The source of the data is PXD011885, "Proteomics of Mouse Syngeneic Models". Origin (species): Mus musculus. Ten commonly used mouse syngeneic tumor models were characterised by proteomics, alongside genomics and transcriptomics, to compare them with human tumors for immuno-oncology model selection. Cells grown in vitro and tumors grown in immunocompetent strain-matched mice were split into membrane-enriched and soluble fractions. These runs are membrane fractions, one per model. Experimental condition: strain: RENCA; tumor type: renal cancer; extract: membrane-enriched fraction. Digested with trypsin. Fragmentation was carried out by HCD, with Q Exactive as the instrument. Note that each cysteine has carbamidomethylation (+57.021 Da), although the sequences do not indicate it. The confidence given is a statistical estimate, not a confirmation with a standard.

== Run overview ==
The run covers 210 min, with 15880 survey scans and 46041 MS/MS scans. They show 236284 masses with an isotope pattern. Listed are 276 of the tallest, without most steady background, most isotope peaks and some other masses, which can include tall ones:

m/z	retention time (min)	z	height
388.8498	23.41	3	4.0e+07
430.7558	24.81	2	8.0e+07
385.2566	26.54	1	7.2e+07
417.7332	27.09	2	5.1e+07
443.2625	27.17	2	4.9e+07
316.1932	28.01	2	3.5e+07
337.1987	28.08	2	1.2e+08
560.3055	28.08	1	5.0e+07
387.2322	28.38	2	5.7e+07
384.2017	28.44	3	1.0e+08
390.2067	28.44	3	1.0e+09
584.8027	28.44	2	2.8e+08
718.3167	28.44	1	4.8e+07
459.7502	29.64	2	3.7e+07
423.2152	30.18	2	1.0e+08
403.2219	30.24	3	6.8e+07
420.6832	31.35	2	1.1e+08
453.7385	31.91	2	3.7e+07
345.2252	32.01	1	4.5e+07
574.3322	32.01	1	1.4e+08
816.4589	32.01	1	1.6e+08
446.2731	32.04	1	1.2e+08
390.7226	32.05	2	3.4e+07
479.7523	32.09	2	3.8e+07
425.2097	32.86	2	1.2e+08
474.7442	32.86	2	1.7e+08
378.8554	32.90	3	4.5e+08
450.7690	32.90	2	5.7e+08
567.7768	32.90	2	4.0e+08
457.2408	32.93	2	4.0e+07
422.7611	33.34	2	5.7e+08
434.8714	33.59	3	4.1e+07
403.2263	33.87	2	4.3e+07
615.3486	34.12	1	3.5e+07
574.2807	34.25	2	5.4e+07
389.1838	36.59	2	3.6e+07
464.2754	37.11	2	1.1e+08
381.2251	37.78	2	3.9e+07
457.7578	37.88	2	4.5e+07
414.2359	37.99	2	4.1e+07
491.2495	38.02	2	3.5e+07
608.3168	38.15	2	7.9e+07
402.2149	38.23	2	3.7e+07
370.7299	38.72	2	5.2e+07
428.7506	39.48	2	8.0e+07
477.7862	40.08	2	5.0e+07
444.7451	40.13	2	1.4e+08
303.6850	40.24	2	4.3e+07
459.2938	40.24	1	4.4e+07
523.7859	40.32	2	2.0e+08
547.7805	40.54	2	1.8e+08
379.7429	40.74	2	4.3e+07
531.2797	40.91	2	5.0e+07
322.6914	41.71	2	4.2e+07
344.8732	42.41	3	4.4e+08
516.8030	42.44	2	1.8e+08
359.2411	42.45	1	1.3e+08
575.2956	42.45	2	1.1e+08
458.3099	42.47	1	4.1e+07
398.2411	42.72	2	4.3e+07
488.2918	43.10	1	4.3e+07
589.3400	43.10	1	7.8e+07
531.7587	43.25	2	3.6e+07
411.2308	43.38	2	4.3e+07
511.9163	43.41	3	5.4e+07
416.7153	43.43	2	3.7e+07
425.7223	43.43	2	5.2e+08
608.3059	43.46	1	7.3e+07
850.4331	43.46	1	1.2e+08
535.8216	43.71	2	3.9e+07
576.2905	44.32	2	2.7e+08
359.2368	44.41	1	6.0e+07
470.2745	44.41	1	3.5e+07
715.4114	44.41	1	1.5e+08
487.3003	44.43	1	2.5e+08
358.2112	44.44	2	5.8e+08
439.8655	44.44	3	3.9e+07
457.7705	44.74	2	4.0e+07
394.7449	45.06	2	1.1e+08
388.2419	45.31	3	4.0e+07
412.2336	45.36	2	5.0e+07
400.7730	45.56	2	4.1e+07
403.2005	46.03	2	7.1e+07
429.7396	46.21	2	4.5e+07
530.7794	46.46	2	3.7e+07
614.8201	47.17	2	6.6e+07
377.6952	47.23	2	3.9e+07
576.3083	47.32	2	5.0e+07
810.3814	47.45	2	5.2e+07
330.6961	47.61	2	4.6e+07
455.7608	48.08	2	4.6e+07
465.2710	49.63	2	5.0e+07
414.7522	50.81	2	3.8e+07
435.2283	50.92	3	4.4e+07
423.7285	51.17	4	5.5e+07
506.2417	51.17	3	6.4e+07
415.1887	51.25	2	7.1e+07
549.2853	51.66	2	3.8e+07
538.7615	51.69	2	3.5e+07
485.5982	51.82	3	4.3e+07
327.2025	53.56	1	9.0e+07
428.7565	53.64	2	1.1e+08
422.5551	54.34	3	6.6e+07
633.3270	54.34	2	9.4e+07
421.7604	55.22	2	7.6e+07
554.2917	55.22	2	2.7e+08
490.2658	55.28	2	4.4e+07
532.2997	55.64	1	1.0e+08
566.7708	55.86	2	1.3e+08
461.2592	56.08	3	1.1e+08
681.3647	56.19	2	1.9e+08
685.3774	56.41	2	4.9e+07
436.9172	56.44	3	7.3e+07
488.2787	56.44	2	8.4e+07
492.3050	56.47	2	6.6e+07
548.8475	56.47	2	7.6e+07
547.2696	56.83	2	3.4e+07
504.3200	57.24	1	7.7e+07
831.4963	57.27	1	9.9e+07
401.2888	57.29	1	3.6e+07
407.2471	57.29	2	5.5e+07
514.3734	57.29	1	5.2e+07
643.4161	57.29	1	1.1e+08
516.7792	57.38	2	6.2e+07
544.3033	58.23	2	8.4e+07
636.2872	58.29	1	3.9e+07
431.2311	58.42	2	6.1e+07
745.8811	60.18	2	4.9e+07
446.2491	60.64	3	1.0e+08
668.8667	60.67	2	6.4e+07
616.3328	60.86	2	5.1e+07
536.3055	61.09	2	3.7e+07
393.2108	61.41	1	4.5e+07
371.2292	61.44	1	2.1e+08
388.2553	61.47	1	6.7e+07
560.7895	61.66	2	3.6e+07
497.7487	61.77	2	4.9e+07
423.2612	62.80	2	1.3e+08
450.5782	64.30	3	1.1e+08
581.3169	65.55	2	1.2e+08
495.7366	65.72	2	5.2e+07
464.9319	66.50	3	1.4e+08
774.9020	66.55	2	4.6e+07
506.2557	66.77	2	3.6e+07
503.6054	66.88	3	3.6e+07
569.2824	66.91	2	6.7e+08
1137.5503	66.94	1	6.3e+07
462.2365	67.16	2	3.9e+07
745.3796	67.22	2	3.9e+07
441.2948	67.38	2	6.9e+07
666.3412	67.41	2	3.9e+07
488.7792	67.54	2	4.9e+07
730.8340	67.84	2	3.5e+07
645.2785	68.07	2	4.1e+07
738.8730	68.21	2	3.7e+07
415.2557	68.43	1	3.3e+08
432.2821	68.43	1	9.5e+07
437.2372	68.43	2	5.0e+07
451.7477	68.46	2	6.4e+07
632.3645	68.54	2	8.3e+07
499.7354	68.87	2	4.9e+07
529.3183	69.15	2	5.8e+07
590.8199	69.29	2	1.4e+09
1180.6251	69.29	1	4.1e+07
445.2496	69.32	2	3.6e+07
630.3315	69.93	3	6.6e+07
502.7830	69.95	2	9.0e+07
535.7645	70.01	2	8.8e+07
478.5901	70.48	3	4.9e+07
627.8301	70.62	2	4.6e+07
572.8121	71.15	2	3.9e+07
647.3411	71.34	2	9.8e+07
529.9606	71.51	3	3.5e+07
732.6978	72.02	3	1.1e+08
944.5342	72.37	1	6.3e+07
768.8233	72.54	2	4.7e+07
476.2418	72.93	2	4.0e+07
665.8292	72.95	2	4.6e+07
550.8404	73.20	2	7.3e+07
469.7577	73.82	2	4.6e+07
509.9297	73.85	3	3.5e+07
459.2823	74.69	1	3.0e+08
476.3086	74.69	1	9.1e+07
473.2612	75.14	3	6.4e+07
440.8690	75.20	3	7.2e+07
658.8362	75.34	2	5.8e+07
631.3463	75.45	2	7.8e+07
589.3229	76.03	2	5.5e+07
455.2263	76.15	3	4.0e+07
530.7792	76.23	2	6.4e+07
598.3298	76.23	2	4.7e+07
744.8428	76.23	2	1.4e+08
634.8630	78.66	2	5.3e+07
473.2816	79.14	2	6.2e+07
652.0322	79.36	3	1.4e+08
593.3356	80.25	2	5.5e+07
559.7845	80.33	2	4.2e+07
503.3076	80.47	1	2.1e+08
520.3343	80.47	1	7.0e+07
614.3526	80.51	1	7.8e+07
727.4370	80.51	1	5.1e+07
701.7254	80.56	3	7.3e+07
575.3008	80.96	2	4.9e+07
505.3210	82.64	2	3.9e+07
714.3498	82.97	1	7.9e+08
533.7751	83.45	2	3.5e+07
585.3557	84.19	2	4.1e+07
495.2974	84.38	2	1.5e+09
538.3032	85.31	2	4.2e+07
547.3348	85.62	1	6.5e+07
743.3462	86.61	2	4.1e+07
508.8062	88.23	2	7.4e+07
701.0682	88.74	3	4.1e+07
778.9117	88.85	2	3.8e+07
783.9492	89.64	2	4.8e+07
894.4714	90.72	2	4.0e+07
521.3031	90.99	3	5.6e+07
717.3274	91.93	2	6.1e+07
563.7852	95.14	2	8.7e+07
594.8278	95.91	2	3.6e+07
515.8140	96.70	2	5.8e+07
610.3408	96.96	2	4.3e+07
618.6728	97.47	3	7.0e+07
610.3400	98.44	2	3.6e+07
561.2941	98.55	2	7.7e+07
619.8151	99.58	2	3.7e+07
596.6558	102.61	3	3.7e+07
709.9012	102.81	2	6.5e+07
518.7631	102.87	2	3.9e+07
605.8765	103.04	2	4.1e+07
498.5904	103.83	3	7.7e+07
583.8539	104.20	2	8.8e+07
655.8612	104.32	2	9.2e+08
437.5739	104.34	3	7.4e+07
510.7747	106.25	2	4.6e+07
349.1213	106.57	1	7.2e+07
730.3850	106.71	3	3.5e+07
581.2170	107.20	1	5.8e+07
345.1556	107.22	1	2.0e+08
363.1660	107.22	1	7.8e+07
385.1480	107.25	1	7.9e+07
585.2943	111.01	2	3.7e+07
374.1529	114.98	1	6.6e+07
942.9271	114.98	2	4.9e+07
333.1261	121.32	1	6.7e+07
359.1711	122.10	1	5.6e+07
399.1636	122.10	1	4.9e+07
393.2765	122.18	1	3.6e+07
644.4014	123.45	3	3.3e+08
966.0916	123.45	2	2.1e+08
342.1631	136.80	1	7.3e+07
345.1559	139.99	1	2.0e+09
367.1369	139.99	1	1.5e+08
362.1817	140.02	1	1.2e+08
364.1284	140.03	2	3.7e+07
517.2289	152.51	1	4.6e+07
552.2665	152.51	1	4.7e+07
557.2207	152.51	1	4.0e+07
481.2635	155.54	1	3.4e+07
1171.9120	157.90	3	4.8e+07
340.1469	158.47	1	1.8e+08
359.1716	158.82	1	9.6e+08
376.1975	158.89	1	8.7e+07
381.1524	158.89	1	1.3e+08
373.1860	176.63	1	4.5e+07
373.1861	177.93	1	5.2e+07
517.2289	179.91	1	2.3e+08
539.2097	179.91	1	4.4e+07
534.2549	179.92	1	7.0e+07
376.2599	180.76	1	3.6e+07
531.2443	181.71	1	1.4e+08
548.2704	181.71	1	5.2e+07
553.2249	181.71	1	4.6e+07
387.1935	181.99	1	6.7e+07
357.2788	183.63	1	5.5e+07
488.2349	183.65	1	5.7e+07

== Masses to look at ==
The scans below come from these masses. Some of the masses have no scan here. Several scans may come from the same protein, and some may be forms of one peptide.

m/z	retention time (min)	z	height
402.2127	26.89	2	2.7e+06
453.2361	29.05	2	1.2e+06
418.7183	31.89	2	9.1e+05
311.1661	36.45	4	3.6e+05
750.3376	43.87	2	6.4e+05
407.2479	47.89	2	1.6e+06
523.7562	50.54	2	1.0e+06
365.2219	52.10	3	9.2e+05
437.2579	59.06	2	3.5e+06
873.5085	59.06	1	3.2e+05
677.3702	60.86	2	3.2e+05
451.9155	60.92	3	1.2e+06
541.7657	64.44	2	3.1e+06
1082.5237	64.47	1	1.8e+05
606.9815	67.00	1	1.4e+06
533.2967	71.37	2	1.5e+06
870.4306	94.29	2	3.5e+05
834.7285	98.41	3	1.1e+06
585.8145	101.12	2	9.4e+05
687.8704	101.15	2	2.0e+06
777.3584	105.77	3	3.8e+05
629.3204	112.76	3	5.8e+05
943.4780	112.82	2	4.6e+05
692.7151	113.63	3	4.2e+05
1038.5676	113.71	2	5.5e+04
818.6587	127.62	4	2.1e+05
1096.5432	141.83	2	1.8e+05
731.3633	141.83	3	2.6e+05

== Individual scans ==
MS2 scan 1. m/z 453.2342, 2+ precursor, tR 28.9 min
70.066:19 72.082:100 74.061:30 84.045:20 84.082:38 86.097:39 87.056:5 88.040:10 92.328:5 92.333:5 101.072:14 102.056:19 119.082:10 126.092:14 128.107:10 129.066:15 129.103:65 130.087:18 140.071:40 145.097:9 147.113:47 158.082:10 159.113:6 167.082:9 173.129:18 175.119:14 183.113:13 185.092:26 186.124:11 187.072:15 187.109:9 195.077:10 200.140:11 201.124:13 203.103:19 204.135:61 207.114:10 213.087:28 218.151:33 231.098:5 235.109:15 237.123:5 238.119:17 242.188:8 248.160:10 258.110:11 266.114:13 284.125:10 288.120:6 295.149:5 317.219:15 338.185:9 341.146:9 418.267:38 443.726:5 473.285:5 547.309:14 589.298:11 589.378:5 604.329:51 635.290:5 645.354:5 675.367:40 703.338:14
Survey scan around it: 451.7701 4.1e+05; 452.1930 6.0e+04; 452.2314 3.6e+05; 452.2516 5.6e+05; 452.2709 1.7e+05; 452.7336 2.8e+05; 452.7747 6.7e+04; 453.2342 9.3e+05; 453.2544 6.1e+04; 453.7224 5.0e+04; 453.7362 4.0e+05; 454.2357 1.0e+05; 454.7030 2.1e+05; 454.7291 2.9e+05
Proposed peptide: ETAGETLGK 99%
Source protein: D-glucuronyl C5-epimerase (Glce, Q9EPS3)
Peak identities: {"129.103": "y1-H2O", "204.135": "y2", "604.329": "y6", "147.113": "y1", "675.367": "y7", "86.097": "imm(L/I)", "418.267": "y4", "84.082": "imm(K-NH3)", "74.061": "imm(T)", "213.087": "b2-H2O", "84.045": "imm(E-H2O)", "203.103": "a2", "102.056": "a1", "130.087": "y1-NH3", "317.219": "y3", "547.309": "y5", "201.124": "y4-NH3^2", "186.124": "y2-H2O", "258.110": "AGE internal", "284.125": "b3-H2O", "341.146": "b4-H2O", "338.185": "y7^2", "187.109": "y2-NH3", "288.120": "GET internal", "231.098": "b2"}

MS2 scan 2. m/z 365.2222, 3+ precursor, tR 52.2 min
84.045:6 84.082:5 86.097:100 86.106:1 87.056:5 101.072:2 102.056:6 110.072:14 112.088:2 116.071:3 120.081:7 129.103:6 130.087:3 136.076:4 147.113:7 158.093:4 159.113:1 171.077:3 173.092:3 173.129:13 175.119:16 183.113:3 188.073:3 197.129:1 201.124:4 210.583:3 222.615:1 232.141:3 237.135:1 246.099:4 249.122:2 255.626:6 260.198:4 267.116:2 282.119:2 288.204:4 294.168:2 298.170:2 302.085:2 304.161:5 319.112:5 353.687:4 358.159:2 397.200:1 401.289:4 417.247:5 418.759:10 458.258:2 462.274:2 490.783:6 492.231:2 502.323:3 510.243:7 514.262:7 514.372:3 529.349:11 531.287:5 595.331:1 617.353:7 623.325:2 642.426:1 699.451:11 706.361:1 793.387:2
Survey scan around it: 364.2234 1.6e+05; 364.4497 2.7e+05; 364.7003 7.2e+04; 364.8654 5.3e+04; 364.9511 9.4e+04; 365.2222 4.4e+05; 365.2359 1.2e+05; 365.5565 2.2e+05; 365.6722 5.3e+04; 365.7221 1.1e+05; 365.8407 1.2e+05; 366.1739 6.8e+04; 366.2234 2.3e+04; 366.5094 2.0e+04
Proposed peptide: LGSHGQLLLR 99%
Source protein: Growth/differentiation factor 15 (Gdf15, Q3UNI4)
Peak identities: {"86.097": "imm(L/I)", "175.119": "y1", "110.072": "imm(H)", "699.451": "y6", "418.759": "y7^2", "84.045": "imm(Q-NH3)", "490.783": "y9^2", "288.204": "y2", "401.289": "y3", "158.093": "y1-NH3", "514.372": "y4", "101.072": "imm(Q)", "112.088": "imm(R-NH3)", "462.274": "y8^2", "282.119": "GSH internal", "642.426": "y5"}
Further peaks fit a co-eluting peptide: RHESLTSLNLER/4 at m/z 364.45, with b2 294.168, y2 304.161, y3 417.247, b4 510.243, y4 531.287, b5 623.325

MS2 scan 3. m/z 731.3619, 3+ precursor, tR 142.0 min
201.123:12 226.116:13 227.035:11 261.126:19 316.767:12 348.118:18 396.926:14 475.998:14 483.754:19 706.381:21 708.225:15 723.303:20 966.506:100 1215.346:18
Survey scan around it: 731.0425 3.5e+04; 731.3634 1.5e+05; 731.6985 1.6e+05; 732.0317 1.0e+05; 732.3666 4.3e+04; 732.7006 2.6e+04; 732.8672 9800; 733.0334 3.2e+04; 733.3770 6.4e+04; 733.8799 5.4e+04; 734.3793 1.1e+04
Proposed peptide: YEEVMAVLGSFPYVTMDIK 60%
Source protein: Translocation protein SEC63 homolog (Sec63, Q8VHE0), if the peptide is right
Peak identities: {"966.506": "y8", "706.381": "y6", "723.303": "b6", "261.126": "PY internal", "483.754": "y8^2", "201.123": "VT internal"}

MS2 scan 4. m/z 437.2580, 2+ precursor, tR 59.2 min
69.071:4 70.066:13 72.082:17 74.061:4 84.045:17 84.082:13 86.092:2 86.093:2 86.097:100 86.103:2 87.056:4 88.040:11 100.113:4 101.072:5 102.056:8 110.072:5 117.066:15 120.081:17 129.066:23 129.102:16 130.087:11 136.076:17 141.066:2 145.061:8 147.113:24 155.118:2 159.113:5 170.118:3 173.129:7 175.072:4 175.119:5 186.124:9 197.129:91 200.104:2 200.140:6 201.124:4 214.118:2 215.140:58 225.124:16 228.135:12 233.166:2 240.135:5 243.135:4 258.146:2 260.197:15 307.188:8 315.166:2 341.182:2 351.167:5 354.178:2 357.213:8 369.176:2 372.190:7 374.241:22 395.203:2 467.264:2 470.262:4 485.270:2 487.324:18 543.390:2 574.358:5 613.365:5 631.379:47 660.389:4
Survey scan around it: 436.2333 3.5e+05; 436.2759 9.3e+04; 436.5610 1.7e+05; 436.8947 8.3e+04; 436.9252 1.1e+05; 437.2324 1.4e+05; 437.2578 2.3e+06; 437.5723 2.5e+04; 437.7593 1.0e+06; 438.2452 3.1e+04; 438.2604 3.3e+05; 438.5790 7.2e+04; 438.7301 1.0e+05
Proposed peptide: EIGSINLK 99%
Source protein: Translocation protein SEC63 homolog (Sec63, Q8VHE0)
Peak identities: {"86.097": "imm(L/I)", "215.140": "a2", "631.379": "y6", "147.113": "y1", "374.241": "y3", "487.324": "y4", "84.045": "imm(E-H2O)", "225.124": "b2-H2O", "129.102": "y1-H2O", "260.197": "y2", "117.066": "GS-CO internal", "84.082": "imm(K-NH3)", "228.135": "IN internal", "130.087": "y1-NH3", "102.056": "a1", "307.188": "y6-H2O^2", "145.061": "GS internal", "357.213": "y3-NH3", "372.190": "GSIN internal", "173.129": "SI-CO internal", "200.140": "IN-CO internal", "613.365": "y6-H2O", "574.358": "y5", "240.135": "IGS-H2O internal", "243.135": "b2", "87.056": "imm(N)", "201.124": "SI internal", "258.146": "IGS internal", "315.166": "SIN internal", "369.176": "b4-H2O"}

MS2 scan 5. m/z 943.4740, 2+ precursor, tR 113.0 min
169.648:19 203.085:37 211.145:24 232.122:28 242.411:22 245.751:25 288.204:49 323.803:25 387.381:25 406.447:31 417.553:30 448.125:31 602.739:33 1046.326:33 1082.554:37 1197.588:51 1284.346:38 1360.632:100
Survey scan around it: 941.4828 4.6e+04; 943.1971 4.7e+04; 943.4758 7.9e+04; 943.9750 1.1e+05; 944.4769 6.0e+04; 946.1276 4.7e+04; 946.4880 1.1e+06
Proposed peptide: AMLPLYDTGSGTIYDLR 90%
Source protein: D-glucuronyl C5-epimerase (Glce, Q9EPS3)
Peak identities: {"1360.632": "y12", "1197.588": "y11", "288.204": "y2", "1082.554": "y10", "203.085": "b2", "211.145": "LP internal"}

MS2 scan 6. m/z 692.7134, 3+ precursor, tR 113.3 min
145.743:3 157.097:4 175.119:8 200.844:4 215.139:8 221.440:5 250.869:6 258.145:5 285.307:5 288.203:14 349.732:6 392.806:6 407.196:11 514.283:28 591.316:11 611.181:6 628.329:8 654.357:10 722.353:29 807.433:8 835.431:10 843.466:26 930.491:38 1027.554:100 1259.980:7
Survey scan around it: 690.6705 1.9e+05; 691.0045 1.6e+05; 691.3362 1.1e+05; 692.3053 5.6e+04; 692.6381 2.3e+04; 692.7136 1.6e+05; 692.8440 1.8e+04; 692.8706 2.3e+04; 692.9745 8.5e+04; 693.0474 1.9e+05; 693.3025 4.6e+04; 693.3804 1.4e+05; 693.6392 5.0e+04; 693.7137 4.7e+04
Proposed peptide: LTPPPDLAMLPSGGAQLELR 90%
Source protein: Growth/differentiation factor 15 (Gdf15, Q3UNI4)
Peak identities: {"1027.554": "y10", "930.491": "y9", "514.283": "y10^2", "843.466": "y8", "288.203": "y2", "591.316": "PPPDLA internal", "407.196": "PPPD internal", "215.139": "b2", "175.119": "y1"}

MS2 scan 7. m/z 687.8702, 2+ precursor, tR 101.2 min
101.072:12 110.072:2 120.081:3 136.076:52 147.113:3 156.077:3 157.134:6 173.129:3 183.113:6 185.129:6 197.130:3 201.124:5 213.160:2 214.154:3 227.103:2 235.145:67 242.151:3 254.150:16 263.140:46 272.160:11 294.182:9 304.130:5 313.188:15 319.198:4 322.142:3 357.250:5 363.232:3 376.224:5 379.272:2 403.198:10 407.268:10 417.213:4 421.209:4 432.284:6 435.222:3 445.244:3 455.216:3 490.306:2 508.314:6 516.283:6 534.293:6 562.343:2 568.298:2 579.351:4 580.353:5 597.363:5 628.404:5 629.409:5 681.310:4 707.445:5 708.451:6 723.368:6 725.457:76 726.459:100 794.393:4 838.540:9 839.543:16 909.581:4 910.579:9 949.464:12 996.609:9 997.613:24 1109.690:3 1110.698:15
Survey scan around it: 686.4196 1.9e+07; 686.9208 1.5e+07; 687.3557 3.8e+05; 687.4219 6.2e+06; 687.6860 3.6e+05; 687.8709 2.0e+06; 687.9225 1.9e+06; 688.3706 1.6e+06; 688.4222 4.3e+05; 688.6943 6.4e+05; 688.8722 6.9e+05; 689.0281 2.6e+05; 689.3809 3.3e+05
Proposed peptide: ALQLPEPDLEIH 90%
Source protein: Transmembrane protein 126A (Tmem126a, Q9D8Y1)
Peak identities: {"313.188": "b3", "949.464": "y8", "101.072": "imm(Q)", "723.368": "y6", "157.134": "a2", "185.129": "b2", "156.077": "y1", "110.072": "imm(H)"}
Further peaks fit a co-eluting peptide: YVISAIPPVLTAK/2 at m/z 686.42, with y1 147.113, b2 263.140, y3 319.198, b3 376.224, y4 432.284, b5 534.293, y6 628.404, y7 725.457, y8 838.540, y9 909.581, y10 996.609, y11 1109.690

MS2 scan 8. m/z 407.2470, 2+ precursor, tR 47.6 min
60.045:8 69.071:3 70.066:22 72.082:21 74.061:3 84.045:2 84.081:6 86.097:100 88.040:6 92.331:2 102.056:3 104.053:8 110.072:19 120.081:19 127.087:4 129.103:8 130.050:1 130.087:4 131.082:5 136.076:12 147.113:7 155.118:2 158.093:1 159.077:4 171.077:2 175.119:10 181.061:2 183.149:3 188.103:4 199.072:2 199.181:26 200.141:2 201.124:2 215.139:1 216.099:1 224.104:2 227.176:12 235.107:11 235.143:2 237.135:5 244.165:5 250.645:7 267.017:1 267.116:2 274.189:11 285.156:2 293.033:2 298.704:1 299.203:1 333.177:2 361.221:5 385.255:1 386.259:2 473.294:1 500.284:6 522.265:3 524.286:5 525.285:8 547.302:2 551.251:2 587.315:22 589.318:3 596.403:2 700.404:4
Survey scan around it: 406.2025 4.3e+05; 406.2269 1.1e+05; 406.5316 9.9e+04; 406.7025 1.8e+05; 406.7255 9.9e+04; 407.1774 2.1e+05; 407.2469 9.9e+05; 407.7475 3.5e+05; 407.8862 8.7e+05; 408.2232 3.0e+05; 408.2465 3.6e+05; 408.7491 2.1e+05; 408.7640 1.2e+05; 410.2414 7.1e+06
Proposed peptide: ILSPEVR 98%
Source protein: Growth/differentiation factor 15 (Gdf15, Q3UNI4)
Peak identities: {"86.097": "imm(L/I)", "199.181": "a2", "70.066": "imm(P)", "587.315": "y5", "72.082": "imm(V)", "227.176": "b2", "274.189": "y2", "175.119": "y1", "60.045": "imm(S)", "250.645": "y4^2", "500.284": "y4", "700.404": "y6", "102.056": "imm(E)", "84.045": "imm(E-H2O)", "201.124": "LS internal", "285.156": "y5-H2O^2", "158.093": "y1-NH3"}

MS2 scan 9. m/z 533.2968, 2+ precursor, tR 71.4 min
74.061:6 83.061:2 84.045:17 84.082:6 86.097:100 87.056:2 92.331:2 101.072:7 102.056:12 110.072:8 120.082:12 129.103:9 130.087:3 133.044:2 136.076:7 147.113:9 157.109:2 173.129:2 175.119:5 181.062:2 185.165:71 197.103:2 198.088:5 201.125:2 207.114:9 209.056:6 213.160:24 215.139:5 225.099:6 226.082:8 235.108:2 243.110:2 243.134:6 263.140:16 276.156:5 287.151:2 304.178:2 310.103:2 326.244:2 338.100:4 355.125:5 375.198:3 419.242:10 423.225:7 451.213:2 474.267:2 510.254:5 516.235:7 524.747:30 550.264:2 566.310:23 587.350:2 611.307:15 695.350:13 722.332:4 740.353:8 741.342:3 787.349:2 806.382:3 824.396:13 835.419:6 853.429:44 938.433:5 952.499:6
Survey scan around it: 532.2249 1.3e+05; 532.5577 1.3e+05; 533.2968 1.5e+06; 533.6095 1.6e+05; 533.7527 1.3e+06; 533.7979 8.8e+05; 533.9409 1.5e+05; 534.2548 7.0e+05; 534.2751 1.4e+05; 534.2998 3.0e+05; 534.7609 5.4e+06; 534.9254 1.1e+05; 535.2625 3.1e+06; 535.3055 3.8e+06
Proposed peptide: IVLETSFEK 99%
Source protein: Sulfotransferase 1C2 (Sult1c2, Q9D939)
Peak identities: {"86.097": "imm(L/I)", "185.165": "a2", "853.429": "y7", "213.160": "b2", "84.045": "imm(E-H2O)", "611.307": "y5", "102.056": "imm(E)", "120.082": "imm(F)", "207.114": "SF-CO internal", "147.113": "y1", "129.103": "y1-H2O", "740.353": "y6", "423.225": "y3", "952.499": "y8", "835.419": "y7-H2O", "84.082": "imm(K-NH3)", "74.061": "imm(T)", "243.134": "LE internal", "510.254": "y4", "276.156": "y2", "215.139": "LE-CO internal", "722.332": "y6-H2O", "130.087": "y1-NH3", "235.108": "SF internal", "326.244": "b3"}

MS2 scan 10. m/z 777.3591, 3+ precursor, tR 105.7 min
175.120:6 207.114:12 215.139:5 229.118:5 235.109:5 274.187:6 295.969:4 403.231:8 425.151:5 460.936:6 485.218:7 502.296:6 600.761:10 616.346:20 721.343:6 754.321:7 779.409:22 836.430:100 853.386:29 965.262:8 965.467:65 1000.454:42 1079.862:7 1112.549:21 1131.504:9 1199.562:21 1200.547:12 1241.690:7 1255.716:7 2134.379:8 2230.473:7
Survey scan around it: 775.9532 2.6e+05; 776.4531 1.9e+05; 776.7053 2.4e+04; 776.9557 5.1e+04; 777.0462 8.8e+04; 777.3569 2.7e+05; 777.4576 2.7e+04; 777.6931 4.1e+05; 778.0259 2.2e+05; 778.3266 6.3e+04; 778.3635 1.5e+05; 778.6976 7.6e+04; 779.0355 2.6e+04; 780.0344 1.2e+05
Proposed peptide: SPYHPDGVFMSFEGYNVEVR 99%
Source protein: D-glucuronyl C5-epimerase (Glce, Q9EPS3)
Peak identities: {"836.430": "y7", "965.467": "y8", "1000.454": "b9", "853.386": "b8", "779.409": "y6", "1199.562": "y10", "1112.549": "y9", "616.346": "y5", "207.114": "SF-CO internal", "600.761": "b11-H2O^2", "1131.504": "b10", "403.231": "y3", "485.218": "b4", "754.321": "b7", "175.120": "y1", "502.296": "y4", "274.187": "y2", "235.109": "SF internal", "229.118": "VE internal"}

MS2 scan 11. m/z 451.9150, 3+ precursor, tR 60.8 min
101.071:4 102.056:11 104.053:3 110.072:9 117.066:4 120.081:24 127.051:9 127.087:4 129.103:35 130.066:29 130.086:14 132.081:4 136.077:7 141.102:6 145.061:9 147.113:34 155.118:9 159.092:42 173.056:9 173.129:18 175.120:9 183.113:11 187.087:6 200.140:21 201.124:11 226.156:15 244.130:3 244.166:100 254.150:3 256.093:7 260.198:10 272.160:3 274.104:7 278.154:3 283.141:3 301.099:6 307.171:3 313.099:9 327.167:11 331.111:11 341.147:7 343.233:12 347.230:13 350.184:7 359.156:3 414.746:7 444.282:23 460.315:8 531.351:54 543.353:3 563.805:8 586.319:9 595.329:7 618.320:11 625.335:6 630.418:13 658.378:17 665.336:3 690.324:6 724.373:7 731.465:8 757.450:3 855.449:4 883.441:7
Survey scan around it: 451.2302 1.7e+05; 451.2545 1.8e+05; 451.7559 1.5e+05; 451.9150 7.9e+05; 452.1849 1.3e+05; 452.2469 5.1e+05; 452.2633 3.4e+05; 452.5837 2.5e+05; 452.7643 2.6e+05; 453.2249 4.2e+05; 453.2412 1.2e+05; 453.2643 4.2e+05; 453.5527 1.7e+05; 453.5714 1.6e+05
Proposed peptide: NIRPNEWTVPK 99%
Source protein: D-glucuronyl C5-epimerase (Glce, Q9EPS3)
Peak identities: {"244.166": "y2", "159.092": "imm(W)", "129.103": "y1-H2O", "147.113": "y1", "444.282": "y4", "200.140": "a2", "226.156": "y2-H2O", "130.086": "y1-NH3", "343.233": "y3", "102.056": "imm(E)", "563.805": "y9^2", "724.373": "b6", "341.147": "PNE internal", "595.329": "b5", "307.171": "y5-NH3^2"}

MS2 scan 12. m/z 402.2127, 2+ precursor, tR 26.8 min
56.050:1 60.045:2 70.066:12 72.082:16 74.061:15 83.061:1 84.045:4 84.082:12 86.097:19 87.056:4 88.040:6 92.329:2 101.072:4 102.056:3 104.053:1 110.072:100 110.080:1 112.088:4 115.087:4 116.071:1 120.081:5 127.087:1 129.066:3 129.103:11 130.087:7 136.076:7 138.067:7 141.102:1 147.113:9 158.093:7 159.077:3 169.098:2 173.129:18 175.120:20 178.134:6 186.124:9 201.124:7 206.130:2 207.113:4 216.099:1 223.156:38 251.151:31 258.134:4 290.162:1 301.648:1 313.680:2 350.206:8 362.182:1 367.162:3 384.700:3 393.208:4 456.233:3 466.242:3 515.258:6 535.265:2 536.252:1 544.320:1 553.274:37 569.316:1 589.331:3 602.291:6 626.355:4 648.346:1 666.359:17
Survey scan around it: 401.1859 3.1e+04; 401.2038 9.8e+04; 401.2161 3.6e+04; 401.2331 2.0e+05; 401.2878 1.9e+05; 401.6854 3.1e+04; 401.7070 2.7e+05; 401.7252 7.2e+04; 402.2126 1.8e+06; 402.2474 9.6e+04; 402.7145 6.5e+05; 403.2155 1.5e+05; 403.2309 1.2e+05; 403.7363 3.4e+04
Proposed peptide: HLSSGFR 98%
Source protein: D-glucuronyl C5-epimerase (Glce, Q9EPS3)
Peak identities: {"110.072": "imm(H)", "223.156": "a2", "553.274": "y5", "251.151": "b2", "175.120": "y1", "86.097": "imm(L/I)", "173.129": "LS-CO internal", "666.359": "y6", "158.093": "y1-NH3", "201.124": "LS internal", "120.081": "imm(F)", "393.208": "parent-H2O^2", "112.088": "imm(R-NH3)", "466.242": "y4", "535.265": "y5-H2O", "60.045": "imm(S)", "362.182": "y3-NH3", "648.346": "y6-H2O", "536.252": "y5-NH3"}

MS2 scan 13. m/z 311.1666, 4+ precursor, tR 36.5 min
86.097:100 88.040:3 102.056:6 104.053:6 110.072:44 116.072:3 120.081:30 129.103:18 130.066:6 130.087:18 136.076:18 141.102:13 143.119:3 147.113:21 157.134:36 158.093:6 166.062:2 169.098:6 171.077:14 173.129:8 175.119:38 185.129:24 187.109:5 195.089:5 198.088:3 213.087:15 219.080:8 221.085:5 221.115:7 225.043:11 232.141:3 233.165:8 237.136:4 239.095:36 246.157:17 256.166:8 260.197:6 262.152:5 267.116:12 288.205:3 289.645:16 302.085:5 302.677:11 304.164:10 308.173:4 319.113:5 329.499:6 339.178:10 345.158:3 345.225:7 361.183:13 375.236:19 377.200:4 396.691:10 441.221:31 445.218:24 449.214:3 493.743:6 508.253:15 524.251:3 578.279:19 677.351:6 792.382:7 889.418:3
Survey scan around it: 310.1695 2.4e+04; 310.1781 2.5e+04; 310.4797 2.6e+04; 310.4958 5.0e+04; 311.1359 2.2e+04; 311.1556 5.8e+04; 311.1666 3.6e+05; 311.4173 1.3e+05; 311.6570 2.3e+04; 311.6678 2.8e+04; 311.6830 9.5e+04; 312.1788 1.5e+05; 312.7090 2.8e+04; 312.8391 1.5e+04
Proposed peptide: ALAPPDVHHER 99%
Source protein: Zinc transporter 7 (Slc30a7, Q9JKN1)
Peak identities: {"86.097": "imm(L/I)", "110.072": "imm(H)", "175.119": "y1", "157.134": "a2", "441.221": "y3", "445.218": "y7^2", "185.129": "b2", "578.279": "y4", "289.645": "y4^2", "213.087": "PD internal", "141.102": "AP-CO internal", "304.164": "y2", "339.178": "y5^2", "396.691": "y6^2", "256.166": "b3", "221.115": "y3^2", "792.382": "y6", "169.098": "AP internal", "677.351": "y5", "158.093": "y1-NH3", "102.056": "imm(E)", "329.499": "y8^3", "493.743": "y8^2", "237.136": "VH internal", "449.214": "PDVH internal", "88.040": "imm(D)"}

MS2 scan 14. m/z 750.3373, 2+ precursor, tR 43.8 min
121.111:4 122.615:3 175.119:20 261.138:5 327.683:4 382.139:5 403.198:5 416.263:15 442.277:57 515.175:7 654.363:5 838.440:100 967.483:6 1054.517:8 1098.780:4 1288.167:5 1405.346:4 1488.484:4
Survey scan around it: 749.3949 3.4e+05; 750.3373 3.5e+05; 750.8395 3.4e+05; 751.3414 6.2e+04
Proposed peptide: EDSNSEPSPDPAVR 90%
Source protein: Growth/differentiation factor 15 (Gdf15, Q3UNI4)
Peak identities: {"838.440": "y8", "442.277": "y4", "175.119": "y1", "1054.517": "y10", "515.175": "b5-H2O", "967.483": "y9", "654.363": "y6"}

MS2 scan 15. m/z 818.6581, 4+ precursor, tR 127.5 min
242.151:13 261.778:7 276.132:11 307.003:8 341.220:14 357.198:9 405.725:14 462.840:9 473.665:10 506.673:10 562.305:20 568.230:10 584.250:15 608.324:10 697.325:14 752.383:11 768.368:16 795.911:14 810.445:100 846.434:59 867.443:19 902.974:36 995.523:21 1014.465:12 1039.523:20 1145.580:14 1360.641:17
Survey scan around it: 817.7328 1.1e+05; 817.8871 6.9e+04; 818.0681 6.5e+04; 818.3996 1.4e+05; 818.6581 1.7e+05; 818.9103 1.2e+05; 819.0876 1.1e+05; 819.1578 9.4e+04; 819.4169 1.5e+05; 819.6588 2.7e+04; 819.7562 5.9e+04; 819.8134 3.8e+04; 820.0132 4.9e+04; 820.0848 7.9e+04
Proposed peptide: no reliable match

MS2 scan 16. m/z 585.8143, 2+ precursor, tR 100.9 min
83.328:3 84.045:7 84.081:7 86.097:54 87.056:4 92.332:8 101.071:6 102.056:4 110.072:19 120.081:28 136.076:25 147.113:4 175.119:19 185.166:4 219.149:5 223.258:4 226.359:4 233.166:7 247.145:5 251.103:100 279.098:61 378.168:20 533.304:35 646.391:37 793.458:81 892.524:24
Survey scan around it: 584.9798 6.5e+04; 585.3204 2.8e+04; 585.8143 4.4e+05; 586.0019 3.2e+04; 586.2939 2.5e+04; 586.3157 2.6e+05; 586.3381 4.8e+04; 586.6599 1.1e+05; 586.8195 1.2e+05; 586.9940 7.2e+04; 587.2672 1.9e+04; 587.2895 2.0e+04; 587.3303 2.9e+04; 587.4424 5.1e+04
Proposed peptide: DYVFLSSALR 99%
Source protein: D-glucuronyl C5-epimerase (Glce, Q9EPS3)
Peak identities: {"251.103": "a2", "793.458": "y7", "279.098": "b2", "86.097": "imm(L/I)", "646.391": "y6", "533.304": "y5", "120.081": "imm(F)", "136.076": "imm(Y)", "892.524": "y8", "378.168": "b3", "175.119": "y1", "219.149": "VF-CO internal", "247.145": "VF internal"}

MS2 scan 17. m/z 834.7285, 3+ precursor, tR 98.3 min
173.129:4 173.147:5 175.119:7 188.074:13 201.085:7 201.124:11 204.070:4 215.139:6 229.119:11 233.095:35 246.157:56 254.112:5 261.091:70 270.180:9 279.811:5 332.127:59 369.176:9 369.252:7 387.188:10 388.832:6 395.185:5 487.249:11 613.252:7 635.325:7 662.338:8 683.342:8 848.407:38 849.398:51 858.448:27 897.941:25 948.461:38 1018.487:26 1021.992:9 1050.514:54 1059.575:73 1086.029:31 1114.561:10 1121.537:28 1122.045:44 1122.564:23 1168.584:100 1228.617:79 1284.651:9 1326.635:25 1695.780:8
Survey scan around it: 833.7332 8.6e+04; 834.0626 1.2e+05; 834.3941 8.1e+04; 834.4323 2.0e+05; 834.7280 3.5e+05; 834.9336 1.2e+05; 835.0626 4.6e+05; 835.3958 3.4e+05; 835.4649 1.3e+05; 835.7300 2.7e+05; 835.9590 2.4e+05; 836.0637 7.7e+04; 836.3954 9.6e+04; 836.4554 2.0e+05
Proposed peptide: MEAAGFTVSGADHPICPVMLGDAR 99%
Source protein: 2-amino-3-ketobutyrate coenzyme A ligase, mitochondrial (Gcat, O88986)
Peak identities: {"1228.617": "y11", "261.091": "b2", "332.127": "b3", "246.157": "y2", "1050.514": "y20^2", "1122.045": "y22^2 iso1", "848.407": "y16^2", "948.461": "y18^2", "233.095": "a2", "1086.029": "y21^2", "1121.537": "y22^2", "858.448": "y8", "1018.487": "y9", "897.941": "y17^2", "201.124": "TV internal", "1021.992": "y19^2", "683.342": "y12^2", "1695.780": "y16", "662.338": "y6", "175.119": "y1", "173.129": "TV-CO internal"}

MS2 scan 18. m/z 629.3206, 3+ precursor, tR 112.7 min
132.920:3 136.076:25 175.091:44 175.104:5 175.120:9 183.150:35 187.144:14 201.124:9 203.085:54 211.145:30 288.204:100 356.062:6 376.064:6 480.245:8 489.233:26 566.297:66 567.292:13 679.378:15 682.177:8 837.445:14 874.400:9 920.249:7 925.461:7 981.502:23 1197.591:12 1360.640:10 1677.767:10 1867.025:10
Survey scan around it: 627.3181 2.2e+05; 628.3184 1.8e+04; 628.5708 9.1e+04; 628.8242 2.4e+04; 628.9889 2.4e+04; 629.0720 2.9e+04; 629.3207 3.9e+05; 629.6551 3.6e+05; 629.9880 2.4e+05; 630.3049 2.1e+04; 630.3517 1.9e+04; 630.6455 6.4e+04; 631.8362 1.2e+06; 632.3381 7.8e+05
The same neutral mass as scan 5, in a different charge state and at about the same time. The peaks in common include scan 5's b2, y2 and y12.
Proposed peptide: AMLPLYDTGSGTIYDLR 99%
Source protein: D-glucuronyl C5-epimerase (Glce, Q9EPS3)
Peak identities: {"288.204": "y2", "566.297": "y4", "203.085": "b2", "175.091": "a2", "183.150": "LP-CO internal", "211.145": "LP internal", "489.233": "PLYD internal", "136.076": "imm(Y)", "981.502": "y9", "679.378": "y5", "837.445": "y7", "1360.640": "y12", "175.120": "y1"}

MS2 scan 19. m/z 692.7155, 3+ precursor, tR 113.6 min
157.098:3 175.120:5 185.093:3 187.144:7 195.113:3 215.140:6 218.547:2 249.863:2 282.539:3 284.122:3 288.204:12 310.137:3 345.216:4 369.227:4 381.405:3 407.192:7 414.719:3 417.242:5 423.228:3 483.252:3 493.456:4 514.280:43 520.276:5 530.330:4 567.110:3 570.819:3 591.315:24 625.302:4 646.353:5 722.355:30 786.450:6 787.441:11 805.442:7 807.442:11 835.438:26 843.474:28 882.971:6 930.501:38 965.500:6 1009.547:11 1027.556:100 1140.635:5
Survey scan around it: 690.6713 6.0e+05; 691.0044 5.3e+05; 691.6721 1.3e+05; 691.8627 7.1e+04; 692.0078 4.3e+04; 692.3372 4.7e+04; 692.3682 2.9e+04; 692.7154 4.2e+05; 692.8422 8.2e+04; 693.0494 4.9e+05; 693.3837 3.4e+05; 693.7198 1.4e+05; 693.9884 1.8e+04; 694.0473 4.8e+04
Same precursor as scan 6 and at about the same time. The peaks in common include scan 6's b2, y1, y2, y8, y9, y10 and y10^2.
Proposed peptide: LTPPPDLAMLPSGGAQLELR 99%
Source protein: Growth/differentiation factor 15 (Gdf15, Q3UNI4)
Peak identities: {"1027.556": "y10", "514.280": "y10^2", "930.501": "y9", "843.474": "y8", "591.315": "PPPDLA internal", "288.204": "y2", "787.441": "b8-H2O", "1009.547": "y10-H2O", "407.192": "PPPD internal", "187.144": "a2", "805.442": "b8", "786.450": "y7", "215.140": "b2", "882.971": "y17^2", "1140.635": "y11", "520.276": "PPPDL internal", "175.120": "y1", "417.242": "y3", "530.330": "y4", "625.302": "PPDLAM internal", "185.093": "PS internal", "310.137": "PPD internal", "570.819": "y11^2", "423.228": "PPDL internal", "195.113": "PP internal", "157.098": "PS-CO internal"}

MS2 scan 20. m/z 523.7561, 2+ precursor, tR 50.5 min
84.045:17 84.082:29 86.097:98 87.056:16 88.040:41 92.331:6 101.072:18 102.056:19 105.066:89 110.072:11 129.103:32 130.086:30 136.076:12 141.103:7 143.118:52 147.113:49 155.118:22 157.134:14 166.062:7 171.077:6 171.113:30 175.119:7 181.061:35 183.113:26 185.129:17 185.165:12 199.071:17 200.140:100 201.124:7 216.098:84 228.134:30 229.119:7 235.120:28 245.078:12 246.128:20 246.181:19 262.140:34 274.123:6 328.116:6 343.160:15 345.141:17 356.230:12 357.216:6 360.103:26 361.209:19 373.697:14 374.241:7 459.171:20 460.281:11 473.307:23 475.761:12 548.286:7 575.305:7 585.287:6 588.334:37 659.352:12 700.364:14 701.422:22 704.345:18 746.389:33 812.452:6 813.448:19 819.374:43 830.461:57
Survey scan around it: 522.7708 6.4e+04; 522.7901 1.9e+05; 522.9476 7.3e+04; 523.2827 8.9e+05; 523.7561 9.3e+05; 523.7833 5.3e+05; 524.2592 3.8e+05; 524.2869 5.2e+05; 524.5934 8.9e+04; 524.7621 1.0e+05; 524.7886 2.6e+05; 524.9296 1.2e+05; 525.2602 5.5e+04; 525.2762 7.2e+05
Proposed peptide: NLDEDVVDK 99%
Source protein: Sulfotransferase 1C2 (Sult1c2, Q9D939)
Peak identities: {"200.140": "a2", "86.097": "imm(L/I)", "147.113": "y1", "819.374": "y7", "88.040": "imm(D)", "262.140": "y2", "129.103": "y1-H2O", "228.134": "b2", "130.086": "y1-NH3", "84.082": "imm(K-NH3)", "360.103": "DED internal", "459.171": "DEDV internal", "361.209": "y3", "102.056": "imm(E)", "704.345": "y6", "84.045": "imm(E-H2O)", "87.056": "a1", "343.160": "b3", "460.281": "y4", "575.305": "y5"}
Further peaks fit a co-eluting peptide: SQELDVQVK/2 at m/z 523.28, with b2 216.098, y2 246.181, b3 345.141, y3 374.241, y4 473.307, y5 588.334, y6 701.422, y7 830.461

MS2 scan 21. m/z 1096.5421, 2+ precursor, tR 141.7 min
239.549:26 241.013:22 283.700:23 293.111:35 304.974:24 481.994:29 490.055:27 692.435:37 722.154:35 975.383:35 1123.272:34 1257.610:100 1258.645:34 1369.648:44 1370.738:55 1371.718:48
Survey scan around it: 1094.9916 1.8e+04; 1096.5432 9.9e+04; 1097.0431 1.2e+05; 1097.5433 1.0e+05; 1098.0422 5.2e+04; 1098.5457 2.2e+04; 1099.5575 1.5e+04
Proposed peptide: YEEVMAVLGSFPYVTMDIK 60%
Source protein: Translocation protein SEC63 homolog (Sec63, Q8VHE0), if the peptide is right
Peak identities: {"1257.610": "y11", "293.111": "b2"}

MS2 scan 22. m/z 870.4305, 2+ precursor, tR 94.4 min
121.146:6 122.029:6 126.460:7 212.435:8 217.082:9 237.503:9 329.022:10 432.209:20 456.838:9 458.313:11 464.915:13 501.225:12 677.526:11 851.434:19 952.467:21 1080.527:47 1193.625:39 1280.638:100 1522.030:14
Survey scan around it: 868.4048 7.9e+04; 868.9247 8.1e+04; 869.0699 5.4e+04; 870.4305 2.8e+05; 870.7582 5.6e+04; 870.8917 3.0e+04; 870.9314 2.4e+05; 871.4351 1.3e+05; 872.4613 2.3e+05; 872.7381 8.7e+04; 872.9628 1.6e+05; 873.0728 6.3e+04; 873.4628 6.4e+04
Proposed peptide: TDSGVSLQTYDDLVAR 90%
Source protein: Growth/differentiation factor 15 (Gdf15, Q3UNI4)
Peak identities: {"1280.638": "y11", "1080.527": "y9", "1193.625": "y10", "952.467": "y8", "851.434": "y7", "458.313": "y4", "217.082": "b2"}

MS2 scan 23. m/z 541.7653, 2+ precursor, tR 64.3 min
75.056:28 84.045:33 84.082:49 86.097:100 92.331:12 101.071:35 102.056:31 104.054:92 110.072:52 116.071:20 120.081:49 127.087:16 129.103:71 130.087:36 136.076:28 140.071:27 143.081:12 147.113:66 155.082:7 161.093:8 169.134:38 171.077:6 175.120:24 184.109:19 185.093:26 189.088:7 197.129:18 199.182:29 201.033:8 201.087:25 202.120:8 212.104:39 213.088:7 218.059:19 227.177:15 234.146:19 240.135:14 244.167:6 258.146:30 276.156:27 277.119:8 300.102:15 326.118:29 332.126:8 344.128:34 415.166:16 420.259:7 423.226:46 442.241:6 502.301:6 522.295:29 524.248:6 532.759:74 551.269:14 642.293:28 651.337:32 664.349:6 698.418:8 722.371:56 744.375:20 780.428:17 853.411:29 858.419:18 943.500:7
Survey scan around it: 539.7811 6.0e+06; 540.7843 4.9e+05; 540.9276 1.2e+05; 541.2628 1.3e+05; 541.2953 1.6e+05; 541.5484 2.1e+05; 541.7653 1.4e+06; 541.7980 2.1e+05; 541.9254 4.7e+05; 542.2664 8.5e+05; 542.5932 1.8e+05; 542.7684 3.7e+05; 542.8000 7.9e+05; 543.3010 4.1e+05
Proposed peptide: QTMAEVFEK 99%
Source protein: Translocation protein SEC63 homolog (Sec63, Q8VHE0)
Peak identities: {"104.054": "imm(M)", "532.759": "parent-H2O^2", "129.103": "y1-H2O", "147.113": "y1", "722.371": "y6", "84.082": "imm(K-NH3)", "120.081": "imm(F)", "423.226": "y3", "212.104": "b2-H2O", "130.087": "y1-NH3", "101.071": "a1", "344.128": "b3-NH3", "84.045": "imm(E-H2O)", "651.337": "y5", "102.056": "imm(E)", "258.146": "y2-H2O", "522.295": "y4", "853.411": "y7", "642.293": "b6-H2O", "276.156": "y2", "201.087": "AE internal", "415.166": "b4-NH3", "277.119": "FE internal", "202.120": "a2", "332.126": "MAE internal", "213.088": "b2-NH3"}

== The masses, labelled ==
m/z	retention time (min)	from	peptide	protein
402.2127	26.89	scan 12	HLSSGFR	Glce
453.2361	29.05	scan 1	ETAGETLGK	Glce
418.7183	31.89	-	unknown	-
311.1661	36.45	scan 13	ALAPPDVHHER	Slc30a7
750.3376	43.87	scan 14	EDSNSEPSPDPAVR	Gdf15
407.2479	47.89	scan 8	ILSPEVR	Gdf15
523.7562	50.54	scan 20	NLDEDVVDK	Sult1c2
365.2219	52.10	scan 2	LGSHGQLLLR	Gdf15
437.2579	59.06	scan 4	EIGSINLK	Sec63
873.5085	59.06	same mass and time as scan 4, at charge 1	EIGSINLK	Sec63
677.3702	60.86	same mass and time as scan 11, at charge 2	NIRPNEWTVPK	Glce
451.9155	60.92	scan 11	NIRPNEWTVPK	Glce
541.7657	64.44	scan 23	QTMAEVFEK	Sec63
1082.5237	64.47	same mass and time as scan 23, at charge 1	QTMAEVFEK	Sec63
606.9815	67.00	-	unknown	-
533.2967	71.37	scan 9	IVLETSFEK	Sult1c2
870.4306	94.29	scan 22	TDSGVSLQTYDDLVAR	Gdf15
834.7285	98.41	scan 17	MEAAGFTVSGADHPICPVMLGDAR	Gcat
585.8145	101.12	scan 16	DYVFLSSALR	Glce
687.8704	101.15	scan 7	ALQLPEPDLEIH	Tmem126a
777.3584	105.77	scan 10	SPYHPDGVFMSFEGYNVEVR	Glce
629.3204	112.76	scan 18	AMLPLYDTGSGTIYDLR	Glce
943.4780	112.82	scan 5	AMLPLYDTGSGTIYDLR	Glce
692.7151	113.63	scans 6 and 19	LTPPPDLAMLPSGGAQLELR	Gdf15
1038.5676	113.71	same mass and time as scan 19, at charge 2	LTPPPDLAMLPSGGAQLELR	Gdf15
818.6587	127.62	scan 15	unknown	-
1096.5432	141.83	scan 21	YEEVMAVLGSFPYVTMDIK (uncertain)	Sec63, if the peptide is right
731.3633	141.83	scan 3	YEEVMAVLGSFPYVTMDIK (uncertain)	Sec63, if the peptide is right

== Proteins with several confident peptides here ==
- Scans 1, 5, 10, 11, 12, 16 and 18: 6 peptides of D-glucuronyl C5-epimerase (Glce, Q9EPS3). These scans cover residues 42-48, 166-185, 245-255, 464-473, 525-533 and 548-564 of its 618 residues.
- Scans 2, 6, 8, 14, 19 and 22: 5 peptides of Growth/differentiation factor 15 (Gdf15, Q3UNI4). These scans cover residues 75-105, 159-178 and 283-298 of its 303 residues.
- Scans 4 and 23: 2 peptides of Translocation protein SEC63 homolog (Sec63, Q8VHE0). These scans cover residues 280-287 and 477-485 of its 760 residues. Scans 3 and 21 may belong here too.
- Scans 9 and 20: 2 peptides of Sulfotransferase 1C2 (Sult1c2, Q9D939). These scans cover residues 215-232 of its 296 residues.